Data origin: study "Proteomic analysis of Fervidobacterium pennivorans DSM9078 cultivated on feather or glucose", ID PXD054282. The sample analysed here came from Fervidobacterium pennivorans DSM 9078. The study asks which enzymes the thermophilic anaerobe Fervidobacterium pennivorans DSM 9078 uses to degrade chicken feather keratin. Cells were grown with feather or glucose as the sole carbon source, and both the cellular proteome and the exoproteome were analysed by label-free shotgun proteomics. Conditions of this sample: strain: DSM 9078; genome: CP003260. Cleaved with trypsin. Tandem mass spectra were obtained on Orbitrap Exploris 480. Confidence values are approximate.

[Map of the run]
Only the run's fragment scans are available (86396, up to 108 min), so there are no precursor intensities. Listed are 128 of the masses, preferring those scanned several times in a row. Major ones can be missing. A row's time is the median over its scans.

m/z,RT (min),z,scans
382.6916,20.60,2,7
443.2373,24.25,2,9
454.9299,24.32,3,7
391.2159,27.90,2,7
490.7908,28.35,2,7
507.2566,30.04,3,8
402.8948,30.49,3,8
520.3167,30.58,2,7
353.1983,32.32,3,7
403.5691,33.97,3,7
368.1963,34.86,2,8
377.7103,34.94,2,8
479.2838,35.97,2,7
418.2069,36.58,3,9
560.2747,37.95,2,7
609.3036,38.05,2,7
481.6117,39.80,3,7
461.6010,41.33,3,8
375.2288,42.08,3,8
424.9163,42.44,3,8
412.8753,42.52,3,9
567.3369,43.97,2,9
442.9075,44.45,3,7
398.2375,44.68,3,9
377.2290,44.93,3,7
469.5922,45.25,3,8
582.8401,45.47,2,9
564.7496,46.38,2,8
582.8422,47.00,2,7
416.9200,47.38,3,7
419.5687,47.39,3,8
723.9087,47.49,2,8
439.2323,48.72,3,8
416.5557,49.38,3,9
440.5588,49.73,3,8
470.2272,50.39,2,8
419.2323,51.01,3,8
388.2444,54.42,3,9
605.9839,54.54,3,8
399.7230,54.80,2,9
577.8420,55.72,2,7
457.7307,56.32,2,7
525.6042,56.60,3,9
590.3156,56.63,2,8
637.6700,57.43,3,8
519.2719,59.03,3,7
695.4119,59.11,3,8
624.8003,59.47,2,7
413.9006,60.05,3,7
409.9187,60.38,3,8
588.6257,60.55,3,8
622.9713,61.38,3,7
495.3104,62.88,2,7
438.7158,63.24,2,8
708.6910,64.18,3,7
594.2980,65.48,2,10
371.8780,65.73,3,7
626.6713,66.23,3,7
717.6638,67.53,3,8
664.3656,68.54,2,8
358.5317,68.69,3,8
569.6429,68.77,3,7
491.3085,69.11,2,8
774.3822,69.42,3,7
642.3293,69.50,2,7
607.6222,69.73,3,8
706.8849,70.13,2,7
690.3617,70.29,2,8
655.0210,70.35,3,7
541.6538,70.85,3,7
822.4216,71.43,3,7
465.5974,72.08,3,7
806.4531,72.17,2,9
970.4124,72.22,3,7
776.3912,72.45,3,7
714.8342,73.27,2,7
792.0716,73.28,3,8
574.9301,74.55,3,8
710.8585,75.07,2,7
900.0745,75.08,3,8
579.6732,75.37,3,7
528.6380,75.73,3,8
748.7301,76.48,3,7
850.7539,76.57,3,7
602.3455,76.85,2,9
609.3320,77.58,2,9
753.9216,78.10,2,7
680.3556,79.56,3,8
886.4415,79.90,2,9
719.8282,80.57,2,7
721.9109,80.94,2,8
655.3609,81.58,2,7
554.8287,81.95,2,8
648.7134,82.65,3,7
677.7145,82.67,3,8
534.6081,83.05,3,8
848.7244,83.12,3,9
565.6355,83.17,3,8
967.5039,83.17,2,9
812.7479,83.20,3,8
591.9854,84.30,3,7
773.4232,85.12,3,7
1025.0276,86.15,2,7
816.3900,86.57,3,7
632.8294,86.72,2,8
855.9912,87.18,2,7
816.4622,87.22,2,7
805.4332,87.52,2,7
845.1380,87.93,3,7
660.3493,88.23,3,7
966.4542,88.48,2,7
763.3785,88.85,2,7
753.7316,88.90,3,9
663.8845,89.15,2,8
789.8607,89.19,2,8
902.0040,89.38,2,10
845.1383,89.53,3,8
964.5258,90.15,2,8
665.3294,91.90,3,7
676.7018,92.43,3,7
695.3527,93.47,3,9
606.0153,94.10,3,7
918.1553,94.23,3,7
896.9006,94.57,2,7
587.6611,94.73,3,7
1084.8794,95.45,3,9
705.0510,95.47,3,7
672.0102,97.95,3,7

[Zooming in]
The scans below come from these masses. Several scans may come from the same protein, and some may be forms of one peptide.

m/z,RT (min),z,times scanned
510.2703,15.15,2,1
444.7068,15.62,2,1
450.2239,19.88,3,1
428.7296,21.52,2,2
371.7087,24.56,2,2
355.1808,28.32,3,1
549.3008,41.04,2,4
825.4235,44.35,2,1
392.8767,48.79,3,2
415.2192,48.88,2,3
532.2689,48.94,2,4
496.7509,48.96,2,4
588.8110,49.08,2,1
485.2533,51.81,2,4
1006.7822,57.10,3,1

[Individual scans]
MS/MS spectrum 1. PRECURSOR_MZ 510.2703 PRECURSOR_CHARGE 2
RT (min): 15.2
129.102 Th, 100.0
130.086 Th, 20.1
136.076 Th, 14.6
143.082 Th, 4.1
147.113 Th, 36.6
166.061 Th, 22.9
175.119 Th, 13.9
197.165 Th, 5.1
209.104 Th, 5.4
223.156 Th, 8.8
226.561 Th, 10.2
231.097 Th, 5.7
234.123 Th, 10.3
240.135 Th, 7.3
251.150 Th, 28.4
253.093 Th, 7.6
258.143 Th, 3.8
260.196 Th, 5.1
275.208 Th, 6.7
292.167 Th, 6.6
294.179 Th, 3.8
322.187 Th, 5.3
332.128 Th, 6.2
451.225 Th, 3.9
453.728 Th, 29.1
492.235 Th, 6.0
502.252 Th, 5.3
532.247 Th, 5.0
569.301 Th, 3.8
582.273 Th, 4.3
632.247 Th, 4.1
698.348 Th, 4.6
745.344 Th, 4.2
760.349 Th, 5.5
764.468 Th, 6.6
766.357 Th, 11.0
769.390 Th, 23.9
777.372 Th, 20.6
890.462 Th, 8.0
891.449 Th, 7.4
Top candidate: IHAEMYKK 99%
Peak identities: 129.102 y1-18, 130.086 y1-17, 136.076 imm Y, 147.113 y1, 223.156 a2, 251.150 b2, 275.208 y2, 322.187 b3, 332.128 int(AEM), 451.225 b4, 453.728 y7^2, 582.273 b5, 698.348 y5, 745.344 b6, 769.390 y6

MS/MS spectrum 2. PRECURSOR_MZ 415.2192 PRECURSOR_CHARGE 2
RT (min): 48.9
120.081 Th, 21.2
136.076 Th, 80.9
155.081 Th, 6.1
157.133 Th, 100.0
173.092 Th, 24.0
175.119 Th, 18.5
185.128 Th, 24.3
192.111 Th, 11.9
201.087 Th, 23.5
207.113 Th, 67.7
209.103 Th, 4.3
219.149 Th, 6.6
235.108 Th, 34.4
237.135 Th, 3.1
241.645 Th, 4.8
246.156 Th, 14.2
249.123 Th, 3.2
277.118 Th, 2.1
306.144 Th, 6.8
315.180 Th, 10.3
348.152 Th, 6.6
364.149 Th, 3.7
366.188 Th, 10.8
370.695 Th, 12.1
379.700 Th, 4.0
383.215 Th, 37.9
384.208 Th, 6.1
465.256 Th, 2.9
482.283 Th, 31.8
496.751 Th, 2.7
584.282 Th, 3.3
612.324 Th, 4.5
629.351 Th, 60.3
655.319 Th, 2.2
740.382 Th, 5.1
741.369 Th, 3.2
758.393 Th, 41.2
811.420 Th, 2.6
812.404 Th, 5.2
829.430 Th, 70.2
Top candidate: AEFVHAR 99%
Peak identities: 120.081 imm F, 173.092 a2, 175.119 y1, 201.087 b2, 209.103 int(HA), 237.135 int(VH), 241.645 y4^2, 246.156 y2, 249.123 int(EF-28), 277.118 int(EF), 315.180 y5^2, 348.152 b3, 366.188 y3-17, 370.695 y6-18^2, 379.700 y6^2, 383.215 y3, 465.256 y4-17, 482.283 y4, 584.282 b5, 612.324 y5-17, 629.351 y5, 655.319 b6, 740.382 y6-18, 741.369 y6-17, 758.393 y6, 829.430 p

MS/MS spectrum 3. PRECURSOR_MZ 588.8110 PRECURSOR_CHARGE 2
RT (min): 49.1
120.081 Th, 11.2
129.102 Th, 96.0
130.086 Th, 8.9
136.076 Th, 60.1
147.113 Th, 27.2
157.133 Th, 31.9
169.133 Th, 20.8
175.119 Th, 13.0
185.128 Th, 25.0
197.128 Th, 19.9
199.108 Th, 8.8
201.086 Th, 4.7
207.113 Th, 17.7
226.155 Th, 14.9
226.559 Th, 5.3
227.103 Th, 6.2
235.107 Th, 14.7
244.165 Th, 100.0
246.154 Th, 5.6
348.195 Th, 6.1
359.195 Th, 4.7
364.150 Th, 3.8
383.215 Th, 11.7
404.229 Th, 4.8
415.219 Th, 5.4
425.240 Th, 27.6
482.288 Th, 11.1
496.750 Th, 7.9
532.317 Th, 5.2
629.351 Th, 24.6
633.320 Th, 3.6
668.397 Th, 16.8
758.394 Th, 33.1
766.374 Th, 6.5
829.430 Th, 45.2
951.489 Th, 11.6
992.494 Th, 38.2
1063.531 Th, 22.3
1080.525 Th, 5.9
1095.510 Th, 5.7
Against scan 2, the neutral mass is about 347.18 Da heavier. Recurring here: scan 2's y1, y2, y3, y4, y5 and y6.
Top candidate: IAYAEFVHAR 99%
Peak identities: 120.081 imm F, 136.076 imm Y, 157.133 a2, 175.119 y1, 185.128 b2, 201.086 int(AE), 207.113 int(AY-28), 235.107 int(AY), 246.154 y2, 348.195 b3, 364.150 int(YAE), 383.215 y3, 415.219 y7^2, 482.288 y4, 496.750 y8^2, 629.351 y5, 758.394 y6, 829.430 y7, 992.494 y8, 1063.531 y9

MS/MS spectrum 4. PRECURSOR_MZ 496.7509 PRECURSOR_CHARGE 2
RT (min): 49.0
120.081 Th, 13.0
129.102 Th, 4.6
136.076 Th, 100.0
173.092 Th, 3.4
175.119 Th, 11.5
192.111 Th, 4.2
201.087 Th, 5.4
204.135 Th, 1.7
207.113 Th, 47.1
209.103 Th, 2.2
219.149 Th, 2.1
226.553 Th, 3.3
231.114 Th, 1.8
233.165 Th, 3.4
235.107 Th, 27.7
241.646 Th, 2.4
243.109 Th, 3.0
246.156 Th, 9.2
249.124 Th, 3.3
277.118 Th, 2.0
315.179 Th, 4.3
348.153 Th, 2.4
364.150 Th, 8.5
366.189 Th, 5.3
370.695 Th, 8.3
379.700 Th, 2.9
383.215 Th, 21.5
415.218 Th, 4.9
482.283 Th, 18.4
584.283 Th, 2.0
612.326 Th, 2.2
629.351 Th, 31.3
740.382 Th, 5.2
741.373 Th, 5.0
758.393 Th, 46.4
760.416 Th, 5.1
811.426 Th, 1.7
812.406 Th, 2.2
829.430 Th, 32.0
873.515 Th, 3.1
Compared with scan 2, this peptide measures about 163.06 Da heavier. Recurring here: that scan's y2, y3, y4, y4^2, y5, y5^2, y6 and y6^2. Moved by the same mass: scan 2's b2 to 364.150 (b3 here).
Top candidate: YAEFVHAR 99%
Peak identities: 120.081 imm F, 136.076 imm Y, 173.092 int(AE-28), 175.119 y1, 201.087 int(AE), 207.113 a2, 209.103 int(HA), 235.107 b2, 241.646 y4^2, 246.156 y2, 249.124 int(EF-28), 277.118 int(EF), 315.179 y5^2, 348.153 int(AEF), 364.150 b3, 366.189 y3-17, 370.695 y6-18^2, 379.700 y6^2, 383.215 y3, 415.218 y7^2, 482.283 y4, 612.326 y5-17, 629.351 y5, 740.382 y6-18, 741.373 y6-17, 758.393 y6, 811.426 y7-18, 812.406 y7-17, 829.430 y7

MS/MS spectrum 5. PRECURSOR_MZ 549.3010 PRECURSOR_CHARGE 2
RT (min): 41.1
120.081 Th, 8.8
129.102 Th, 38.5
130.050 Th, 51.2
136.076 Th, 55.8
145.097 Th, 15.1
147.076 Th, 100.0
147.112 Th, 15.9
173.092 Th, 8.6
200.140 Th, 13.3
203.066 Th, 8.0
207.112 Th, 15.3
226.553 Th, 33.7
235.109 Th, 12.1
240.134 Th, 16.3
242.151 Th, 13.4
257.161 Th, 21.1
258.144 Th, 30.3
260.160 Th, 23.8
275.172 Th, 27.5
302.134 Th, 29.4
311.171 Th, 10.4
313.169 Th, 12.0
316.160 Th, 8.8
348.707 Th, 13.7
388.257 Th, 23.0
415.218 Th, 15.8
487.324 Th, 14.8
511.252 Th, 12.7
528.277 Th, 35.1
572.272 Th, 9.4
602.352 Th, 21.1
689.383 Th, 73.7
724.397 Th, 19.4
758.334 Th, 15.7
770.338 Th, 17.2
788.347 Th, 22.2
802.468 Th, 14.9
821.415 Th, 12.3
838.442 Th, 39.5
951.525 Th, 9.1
Top candidate: KLGDNPVNIQ 99%
Peak identities: 130.050 y1-17, 147.076 y1, 242.151 y2-18, 260.160 y2, 311.171 int(NPV), 313.169 b6^2, 511.252 b5-17, 528.277 b5, 724.397 b7, 821.415 b8-17, 838.442 b8, 951.525 b9

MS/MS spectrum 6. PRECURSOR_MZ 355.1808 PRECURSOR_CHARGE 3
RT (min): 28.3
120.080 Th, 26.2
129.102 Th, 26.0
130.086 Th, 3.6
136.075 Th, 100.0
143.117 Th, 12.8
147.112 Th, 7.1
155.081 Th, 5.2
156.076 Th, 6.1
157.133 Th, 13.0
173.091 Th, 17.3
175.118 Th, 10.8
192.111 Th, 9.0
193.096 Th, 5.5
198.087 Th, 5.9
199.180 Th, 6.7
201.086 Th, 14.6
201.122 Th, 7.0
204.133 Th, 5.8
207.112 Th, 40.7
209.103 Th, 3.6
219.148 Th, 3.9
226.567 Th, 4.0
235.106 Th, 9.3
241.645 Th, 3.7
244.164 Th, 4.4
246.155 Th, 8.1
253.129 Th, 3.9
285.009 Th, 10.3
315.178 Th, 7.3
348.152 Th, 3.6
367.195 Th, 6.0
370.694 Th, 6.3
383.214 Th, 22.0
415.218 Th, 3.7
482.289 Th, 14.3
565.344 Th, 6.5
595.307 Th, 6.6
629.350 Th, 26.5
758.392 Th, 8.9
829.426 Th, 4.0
Against scan 4, this peptide measures about 71.03 Da heavier. Shared peaks include that scan's y2, y3, y4^2, y5, y5^2, y6, y7 and y7^2.
Top candidate: AYAEFVHAR 99%
Peak identities: 120.080 imm F, 136.075 imm Y, 173.091 int(AE-28), 175.118 y1, 192.111 y3^2, 201.086 int(AE), 207.112 a2, 209.103 int(HA), 235.106 b2, 241.645 y4^2, 246.155 y2, 315.178 y5^2, 348.152 int(AEF), 370.694 y6-18^2, 383.214 y3, 415.218 y7^2, 629.350 y5, 758.392 y6, 829.426 y7

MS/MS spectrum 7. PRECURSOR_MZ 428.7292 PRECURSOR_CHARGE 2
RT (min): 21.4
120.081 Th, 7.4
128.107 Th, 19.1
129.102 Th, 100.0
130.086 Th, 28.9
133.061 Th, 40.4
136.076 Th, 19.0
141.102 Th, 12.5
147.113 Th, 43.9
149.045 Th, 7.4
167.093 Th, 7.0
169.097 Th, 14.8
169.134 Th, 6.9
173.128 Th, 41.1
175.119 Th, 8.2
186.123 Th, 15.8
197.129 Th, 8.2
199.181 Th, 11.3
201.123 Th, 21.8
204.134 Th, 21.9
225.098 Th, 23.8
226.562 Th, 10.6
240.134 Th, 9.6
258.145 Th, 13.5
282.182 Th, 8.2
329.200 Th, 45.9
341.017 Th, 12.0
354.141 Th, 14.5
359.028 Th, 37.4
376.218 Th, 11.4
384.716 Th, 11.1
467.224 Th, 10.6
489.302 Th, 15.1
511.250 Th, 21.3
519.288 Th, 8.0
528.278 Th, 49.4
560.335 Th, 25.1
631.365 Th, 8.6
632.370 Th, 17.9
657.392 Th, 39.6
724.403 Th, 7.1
Top candidate: KLGDNPVN 55%
Peak identities: 133.061 y1, 282.182 b3-17, 511.250 b5-17, 528.278 b5, 724.403 b7

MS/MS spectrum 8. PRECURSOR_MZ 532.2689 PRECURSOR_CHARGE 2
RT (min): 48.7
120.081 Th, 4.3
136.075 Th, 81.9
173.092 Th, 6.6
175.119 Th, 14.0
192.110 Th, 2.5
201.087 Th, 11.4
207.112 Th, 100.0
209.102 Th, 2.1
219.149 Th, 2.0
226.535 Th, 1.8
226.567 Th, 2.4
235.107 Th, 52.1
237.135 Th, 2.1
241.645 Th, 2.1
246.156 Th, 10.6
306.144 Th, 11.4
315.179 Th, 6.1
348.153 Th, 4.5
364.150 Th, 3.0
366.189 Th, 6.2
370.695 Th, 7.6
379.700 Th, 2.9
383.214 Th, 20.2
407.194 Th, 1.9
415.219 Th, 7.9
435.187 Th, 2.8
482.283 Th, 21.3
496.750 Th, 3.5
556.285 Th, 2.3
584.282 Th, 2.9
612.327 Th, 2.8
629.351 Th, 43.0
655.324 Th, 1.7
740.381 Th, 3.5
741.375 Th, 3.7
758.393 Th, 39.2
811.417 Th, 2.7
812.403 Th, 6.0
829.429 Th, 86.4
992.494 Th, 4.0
Same neutral mass as scan 6, at another charge, but 20 min later. Shared peaks include scan 6's y2, y3, y4^2, y5, y5^2, y6, y7 and y7^2.
Top candidate: AYAEFVHAR 99%
Peak identities: 120.081 imm F, 136.075 imm Y, 173.092 int(AE-28), 175.119 y1, 201.087 int(AE), 207.112 a2, 209.102 int(HA), 235.107 b2, 237.135 int(VH), 241.645 y4^2, 246.156 y2, 306.144 b3, 315.179 y5^2, 348.153 int(AEF), 364.150 int(YAE), 366.189 y3-17, 370.695 y6-18^2, 379.700 y6^2, 383.214 y3, 407.194 a4, 415.219 y7^2, 435.187 b4, 482.283 y4, 496.750 y8^2, 612.327 y5-17, 629.351 y5, 740.381 y6-18, 758.393 y6, 811.417 y7-18, 812.403 y7-17, 829.429 y7, 992.494 y8

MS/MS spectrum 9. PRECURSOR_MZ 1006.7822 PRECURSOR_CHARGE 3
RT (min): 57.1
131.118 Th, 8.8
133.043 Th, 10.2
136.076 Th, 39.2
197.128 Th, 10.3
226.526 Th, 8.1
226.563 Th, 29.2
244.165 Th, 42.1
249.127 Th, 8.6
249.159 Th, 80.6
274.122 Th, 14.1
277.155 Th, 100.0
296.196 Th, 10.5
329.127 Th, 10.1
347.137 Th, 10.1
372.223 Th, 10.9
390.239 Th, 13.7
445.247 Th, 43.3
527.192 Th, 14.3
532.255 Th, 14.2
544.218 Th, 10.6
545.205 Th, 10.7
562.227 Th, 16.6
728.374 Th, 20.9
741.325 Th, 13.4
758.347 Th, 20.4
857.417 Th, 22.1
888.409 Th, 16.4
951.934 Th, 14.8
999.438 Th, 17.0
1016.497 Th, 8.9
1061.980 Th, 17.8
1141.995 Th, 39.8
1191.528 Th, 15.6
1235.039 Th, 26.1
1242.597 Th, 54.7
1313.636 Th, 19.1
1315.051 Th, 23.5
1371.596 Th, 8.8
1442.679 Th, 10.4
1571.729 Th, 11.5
Top candidate: IYIC[Carbamidomethyl]SVC[Carbamidomethyl]GYTTEEEAPEKC[Carbamidomethyl]PVC[Carbamidomethyl]GAPK 99%
Peak identities: 133.043 imm C(cam), 136.076 imm Y, 197.128 int(PV), 244.165 y2, 249.159 a2, 274.122 int(IC[Carbamidomethyl]), 277.155 b2, 329.127 int(C[Carbamidomethyl]SV-18), 347.137 int(C[Carbamidomethyl]SV), 372.223 y4, 390.239 b3, 532.255 y5, 728.374 y7, 888.409 y8, 951.934 y17^2, 1016.497 y9, 1061.980 y19^2, 1141.995 y20^2, 1191.528 y21^2, 1235.039 y22^2, 1242.597 y11, 1313.636 y12, 1315.051 y23^2, 1371.596 y24^2, 1442.679 y13, 1571.729 y14

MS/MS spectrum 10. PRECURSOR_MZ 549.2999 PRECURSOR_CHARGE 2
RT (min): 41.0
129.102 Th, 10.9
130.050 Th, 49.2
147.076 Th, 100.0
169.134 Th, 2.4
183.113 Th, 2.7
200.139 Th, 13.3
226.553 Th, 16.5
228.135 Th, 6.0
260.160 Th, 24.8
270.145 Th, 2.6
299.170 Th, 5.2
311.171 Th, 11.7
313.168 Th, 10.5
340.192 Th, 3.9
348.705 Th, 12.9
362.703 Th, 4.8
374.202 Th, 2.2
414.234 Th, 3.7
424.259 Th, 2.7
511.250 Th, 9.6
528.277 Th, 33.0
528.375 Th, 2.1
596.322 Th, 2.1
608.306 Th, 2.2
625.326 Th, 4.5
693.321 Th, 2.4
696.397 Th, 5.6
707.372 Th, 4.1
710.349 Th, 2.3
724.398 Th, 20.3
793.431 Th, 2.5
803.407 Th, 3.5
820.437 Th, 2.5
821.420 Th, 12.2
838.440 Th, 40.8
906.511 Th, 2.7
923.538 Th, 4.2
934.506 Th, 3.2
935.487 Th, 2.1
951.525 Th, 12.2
The same precursor as scan 5 and at about the same time. Recurring here: that scan's b5, b6^2, b7, b8, b9, y1 and y2.
Top candidate: KLGDNPVNIQ 99%
Peak identities: 130.050 y1-17, 147.076 y1, 200.139 int(NI-28), 228.135 int(NI), 260.160 y2, 311.171 int(NPV), 313.168 b6^2, 362.703 b7^2, 374.202 y3, 414.234 b4, 511.250 b5-17, 528.277 b5, 608.306 b6-17, 625.326 b6, 707.372 b7-17, 724.398 b7, 820.437 b8-18, 821.420 b8-17, 838.440 b8, 934.506 b9-17, 951.525 b9

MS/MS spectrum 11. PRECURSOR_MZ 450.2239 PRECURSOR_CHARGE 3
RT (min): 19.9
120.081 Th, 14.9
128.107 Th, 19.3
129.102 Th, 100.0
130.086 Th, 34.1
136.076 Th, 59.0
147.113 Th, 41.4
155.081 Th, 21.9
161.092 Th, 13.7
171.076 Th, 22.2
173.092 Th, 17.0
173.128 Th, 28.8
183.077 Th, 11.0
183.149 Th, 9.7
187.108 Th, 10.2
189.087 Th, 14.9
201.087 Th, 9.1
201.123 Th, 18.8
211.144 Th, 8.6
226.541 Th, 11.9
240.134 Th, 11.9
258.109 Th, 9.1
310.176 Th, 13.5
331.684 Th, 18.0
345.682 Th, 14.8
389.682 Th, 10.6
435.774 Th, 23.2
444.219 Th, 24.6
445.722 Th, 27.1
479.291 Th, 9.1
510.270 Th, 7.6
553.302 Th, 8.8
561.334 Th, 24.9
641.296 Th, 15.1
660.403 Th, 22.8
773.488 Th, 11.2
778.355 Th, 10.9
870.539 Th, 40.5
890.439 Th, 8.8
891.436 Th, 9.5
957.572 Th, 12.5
Top candidate: EAEKIHAEMYK 99%
Peak identities: 129.102 y1-18, 130.086 y1-17, 136.076 imm Y, 147.113 y1, 173.092 a2, 183.077 b2-18, 201.087 b2, 310.176 y2, 345.682 b6-18^2, 389.682 y6^2, 444.219 p-18^3, 445.722 b8-18^2, 510.270 y8^2, 553.302 b5-18, 641.296 y5, 778.355 y6, 890.439 b8-18, 891.436 y7

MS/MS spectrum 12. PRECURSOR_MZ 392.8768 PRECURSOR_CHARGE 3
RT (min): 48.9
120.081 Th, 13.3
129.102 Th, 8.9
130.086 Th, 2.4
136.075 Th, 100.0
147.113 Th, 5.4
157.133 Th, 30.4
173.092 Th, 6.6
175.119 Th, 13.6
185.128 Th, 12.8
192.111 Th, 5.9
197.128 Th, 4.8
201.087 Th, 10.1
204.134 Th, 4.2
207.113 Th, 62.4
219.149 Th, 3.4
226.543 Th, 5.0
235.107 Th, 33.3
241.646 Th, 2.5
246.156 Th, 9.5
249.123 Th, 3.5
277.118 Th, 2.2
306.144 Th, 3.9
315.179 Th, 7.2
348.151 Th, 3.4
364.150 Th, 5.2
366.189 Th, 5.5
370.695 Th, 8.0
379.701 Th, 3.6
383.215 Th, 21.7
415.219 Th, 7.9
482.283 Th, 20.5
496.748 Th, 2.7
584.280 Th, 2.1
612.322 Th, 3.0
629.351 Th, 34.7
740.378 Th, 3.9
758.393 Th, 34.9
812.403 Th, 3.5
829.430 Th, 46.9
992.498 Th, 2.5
Same neutral mass as scan 3, at another charge and at about the same time. Shared peaks include scan 3's y3, y4, y5, y6, y7, y7^2, y8 and y8^2.
Top candidate: IAYAEFVHAR 99%
Peak identities: 120.081 imm F, 136.075 imm Y, 157.133 a2, 173.092 int(AE-28), 175.119 y1, 185.128 b2, 192.111 y3^2, 201.087 int(AE), 207.113 int(AY-28), 235.107 int(AY), 241.646 y4^2, 246.156 y2, 249.123 int(EF-28), 277.118 int(EF), 306.144 int(AYA), 315.179 y5^2, 364.150 int(YAE), 366.189 y3-17, 370.695 y6-18^2, 379.701 y6^2, 383.215 y3, 415.219 y7^2, 482.283 y4, 496.748 y8^2, 612.322 y5-17, 629.351 y5, 740.378 y6-18, 758.393 y6, 812.403 y7-17, 829.430 y7, 992.498 y8

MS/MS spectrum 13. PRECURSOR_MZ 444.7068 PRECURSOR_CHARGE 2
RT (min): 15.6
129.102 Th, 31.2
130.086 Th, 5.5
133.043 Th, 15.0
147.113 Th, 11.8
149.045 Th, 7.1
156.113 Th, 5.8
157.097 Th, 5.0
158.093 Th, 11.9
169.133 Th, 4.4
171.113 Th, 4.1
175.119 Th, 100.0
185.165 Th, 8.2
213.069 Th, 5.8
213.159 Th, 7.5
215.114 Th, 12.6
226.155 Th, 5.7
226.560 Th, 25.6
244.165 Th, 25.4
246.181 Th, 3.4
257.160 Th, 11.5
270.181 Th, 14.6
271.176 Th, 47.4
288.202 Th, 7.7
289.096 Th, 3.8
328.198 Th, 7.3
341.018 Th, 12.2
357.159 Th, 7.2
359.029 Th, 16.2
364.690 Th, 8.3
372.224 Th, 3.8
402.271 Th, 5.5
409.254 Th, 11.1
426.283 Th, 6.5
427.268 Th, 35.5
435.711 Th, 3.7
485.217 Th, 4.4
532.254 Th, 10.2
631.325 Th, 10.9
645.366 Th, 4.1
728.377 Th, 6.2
Against scan 9, the neutral mass is about 2129.93 Da lighter. The peaks in common include scan 9's y2, y4, y5 and y7.
Top candidate: C[Carbamidomethyl]PVC[Carbamidomethyl]GAPK 99%
Peak identities: 129.102 y1-18, 130.086 y1-17, 133.043 a1, 147.113 y1, 226.155 y2-18, 244.165 y2, 357.159 b3, 364.690 y7^2, 372.224 y4, 532.254 y5, 631.325 y6, 728.377 y7

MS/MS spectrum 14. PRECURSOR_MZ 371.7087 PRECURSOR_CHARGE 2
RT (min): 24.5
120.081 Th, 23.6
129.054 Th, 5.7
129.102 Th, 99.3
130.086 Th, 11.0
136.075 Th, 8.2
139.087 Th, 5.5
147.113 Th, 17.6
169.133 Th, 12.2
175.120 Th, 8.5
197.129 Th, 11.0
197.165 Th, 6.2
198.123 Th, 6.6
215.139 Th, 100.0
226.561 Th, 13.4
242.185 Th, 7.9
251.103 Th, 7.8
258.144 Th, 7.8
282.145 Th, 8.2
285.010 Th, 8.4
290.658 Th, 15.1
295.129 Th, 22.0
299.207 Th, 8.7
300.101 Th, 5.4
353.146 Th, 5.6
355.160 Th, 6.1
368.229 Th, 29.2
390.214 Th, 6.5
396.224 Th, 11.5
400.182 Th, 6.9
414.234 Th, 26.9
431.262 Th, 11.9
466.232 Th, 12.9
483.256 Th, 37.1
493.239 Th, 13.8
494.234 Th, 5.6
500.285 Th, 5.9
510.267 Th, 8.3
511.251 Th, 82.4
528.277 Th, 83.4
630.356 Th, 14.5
Top candidate: KLGDNPV 95%
Peak identities: 197.129 y2-18, 215.139 y2, 242.185 b2, 299.207 b3, 396.224 b4-18, 400.182 int(LGDN), 414.234 b4, 500.285 a5, 510.267 b5-18, 511.251 b5-17, 528.277 b5

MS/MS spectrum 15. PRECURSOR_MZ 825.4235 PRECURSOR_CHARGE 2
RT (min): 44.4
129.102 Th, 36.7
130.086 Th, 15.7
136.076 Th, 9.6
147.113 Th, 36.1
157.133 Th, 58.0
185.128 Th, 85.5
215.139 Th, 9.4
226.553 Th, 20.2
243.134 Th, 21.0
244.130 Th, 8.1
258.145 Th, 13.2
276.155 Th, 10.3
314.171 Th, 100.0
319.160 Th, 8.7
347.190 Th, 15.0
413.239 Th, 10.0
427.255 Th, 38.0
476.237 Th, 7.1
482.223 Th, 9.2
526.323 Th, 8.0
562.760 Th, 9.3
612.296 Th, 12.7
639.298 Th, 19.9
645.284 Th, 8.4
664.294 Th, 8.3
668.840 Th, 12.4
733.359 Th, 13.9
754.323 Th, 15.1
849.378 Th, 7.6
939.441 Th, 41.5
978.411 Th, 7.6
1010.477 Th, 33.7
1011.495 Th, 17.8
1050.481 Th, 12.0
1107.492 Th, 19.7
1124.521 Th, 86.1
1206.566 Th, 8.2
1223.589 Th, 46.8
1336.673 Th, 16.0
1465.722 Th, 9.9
Top candidate: ALELVNAGKDYEAEK 99%
Peak identities: 129.102 y1-18, 130.086 y1-17, 136.076 imm Y, 147.113 y1, 157.133 a2, 185.128 b2, 215.139 int(LE-28), 243.134 int(LE), 244.130 int(KD), 258.145 y2-18, 276.155 y2, 314.171 b3, 347.190 y3, 427.255 b4, 476.237 y4, 526.323 b5, 562.760 y10^2, 612.296 y11^2, 639.298 y5, 668.840 y12^2, 733.359 y13^2, 754.323 y6, 939.441 y8, 1010.477 y9, 1107.492 y10-17, 1124.521 y10, 1206.566 y11-17, 1223.589 y11, 1336.673 y12, 1465.722 y13

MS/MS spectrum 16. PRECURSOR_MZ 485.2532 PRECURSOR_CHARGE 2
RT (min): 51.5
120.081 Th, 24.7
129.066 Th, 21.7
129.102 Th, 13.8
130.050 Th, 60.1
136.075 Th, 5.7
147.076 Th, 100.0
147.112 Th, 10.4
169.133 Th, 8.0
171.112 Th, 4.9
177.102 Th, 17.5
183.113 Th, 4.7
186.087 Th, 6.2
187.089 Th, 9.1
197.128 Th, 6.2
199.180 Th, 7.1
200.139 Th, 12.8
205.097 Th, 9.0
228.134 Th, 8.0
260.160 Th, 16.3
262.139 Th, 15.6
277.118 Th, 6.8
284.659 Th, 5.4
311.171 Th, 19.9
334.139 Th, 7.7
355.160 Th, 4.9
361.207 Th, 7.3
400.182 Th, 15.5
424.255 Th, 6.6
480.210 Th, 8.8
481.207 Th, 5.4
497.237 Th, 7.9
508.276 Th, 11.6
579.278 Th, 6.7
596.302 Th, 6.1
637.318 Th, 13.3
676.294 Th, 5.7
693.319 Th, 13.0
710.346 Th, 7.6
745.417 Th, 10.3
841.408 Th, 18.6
Against scan 10, this peptide measures about 128.09 Da lighter. The peaks in common include that scan's y1 and y2. Moved by the same mass: scan 10's b5 to 400.182 (b4 here), b6 to 497.237 (b5 here), b7 to 596.302 (b6 here), b8 to 710.346 (b7 here).
Top candidate: LGDNPVNIQ 99%
Peak identities: 129.066 y1-18, 130.050 y1-17, 147.076 y1, 169.133 int(PV-28), 171.112 b2, 197.128 int(PV), 200.139 int(NI-28), 228.134 int(NI), 260.160 y2, 311.171 int(NPV), 400.182 b4, 424.255 int(PVNI), 480.210 b5-17, 497.237 b5, 579.278 b6-17, 596.302 b6, 693.319 b7-17, 710.346 b7

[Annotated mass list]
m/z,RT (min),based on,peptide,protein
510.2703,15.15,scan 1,IHAEMYKK,Rubrerythrin (H9UAW5)
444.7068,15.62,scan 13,C[Carbamidomethyl]PVC[Carbamidomethyl]GAPK,Rubrerythrin (H9UAW5)
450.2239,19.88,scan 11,EAEKIHAEMYK,Rubrerythrin (H9UAW5)
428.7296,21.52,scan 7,KLGDNPVN (uncertain),"Rubrerythrin (H9UAW5), if the peptide is right"
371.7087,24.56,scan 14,KLGDNPV,Rubrerythrin (H9UAW5)
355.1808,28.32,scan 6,AYAEFVHAR,Rubrerythrin (H9UAW5)
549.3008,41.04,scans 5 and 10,KLGDNPVNIQ,Rubrerythrin (H9UAW5)
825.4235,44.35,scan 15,ALELVNAGKDYEAEK,Rubrerythrin (H9UAW5)
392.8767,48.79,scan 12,IAYAEFVHAR,Rubrerythrin (H9UAW5)
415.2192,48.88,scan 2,AEFVHAR,Rubrerythrin (H9UAW5)
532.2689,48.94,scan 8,AYAEFVHAR,Rubrerythrin (H9UAW5)
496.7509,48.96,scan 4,YAEFVHAR,Rubrerythrin (H9UAW5)
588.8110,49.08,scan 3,IAYAEFVHAR,Rubrerythrin (H9UAW5)
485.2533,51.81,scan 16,LGDNPVNIQ,Rubrerythrin (H9UAW5)
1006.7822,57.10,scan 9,IYIC[Carbamidomethyl]SVC[Carbamidomethyl]GYTTEEEAPEKC[Carbamidomethyl]PVC[Carbamidomethyl]GAPK,Rubrerythrin (H9UAW5)

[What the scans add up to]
- Scans 1, 2, 3, 4, 5, 6, 8, 9, 10, 11, 12, 13, 14, 15 and 16: 12 peptides of Rubrerythrin (Ferpe_0520, H9UAW5). These scans cover residues 45-54, 62-71 and 109-161 of its 167 residues. Scan 7 may belong here too.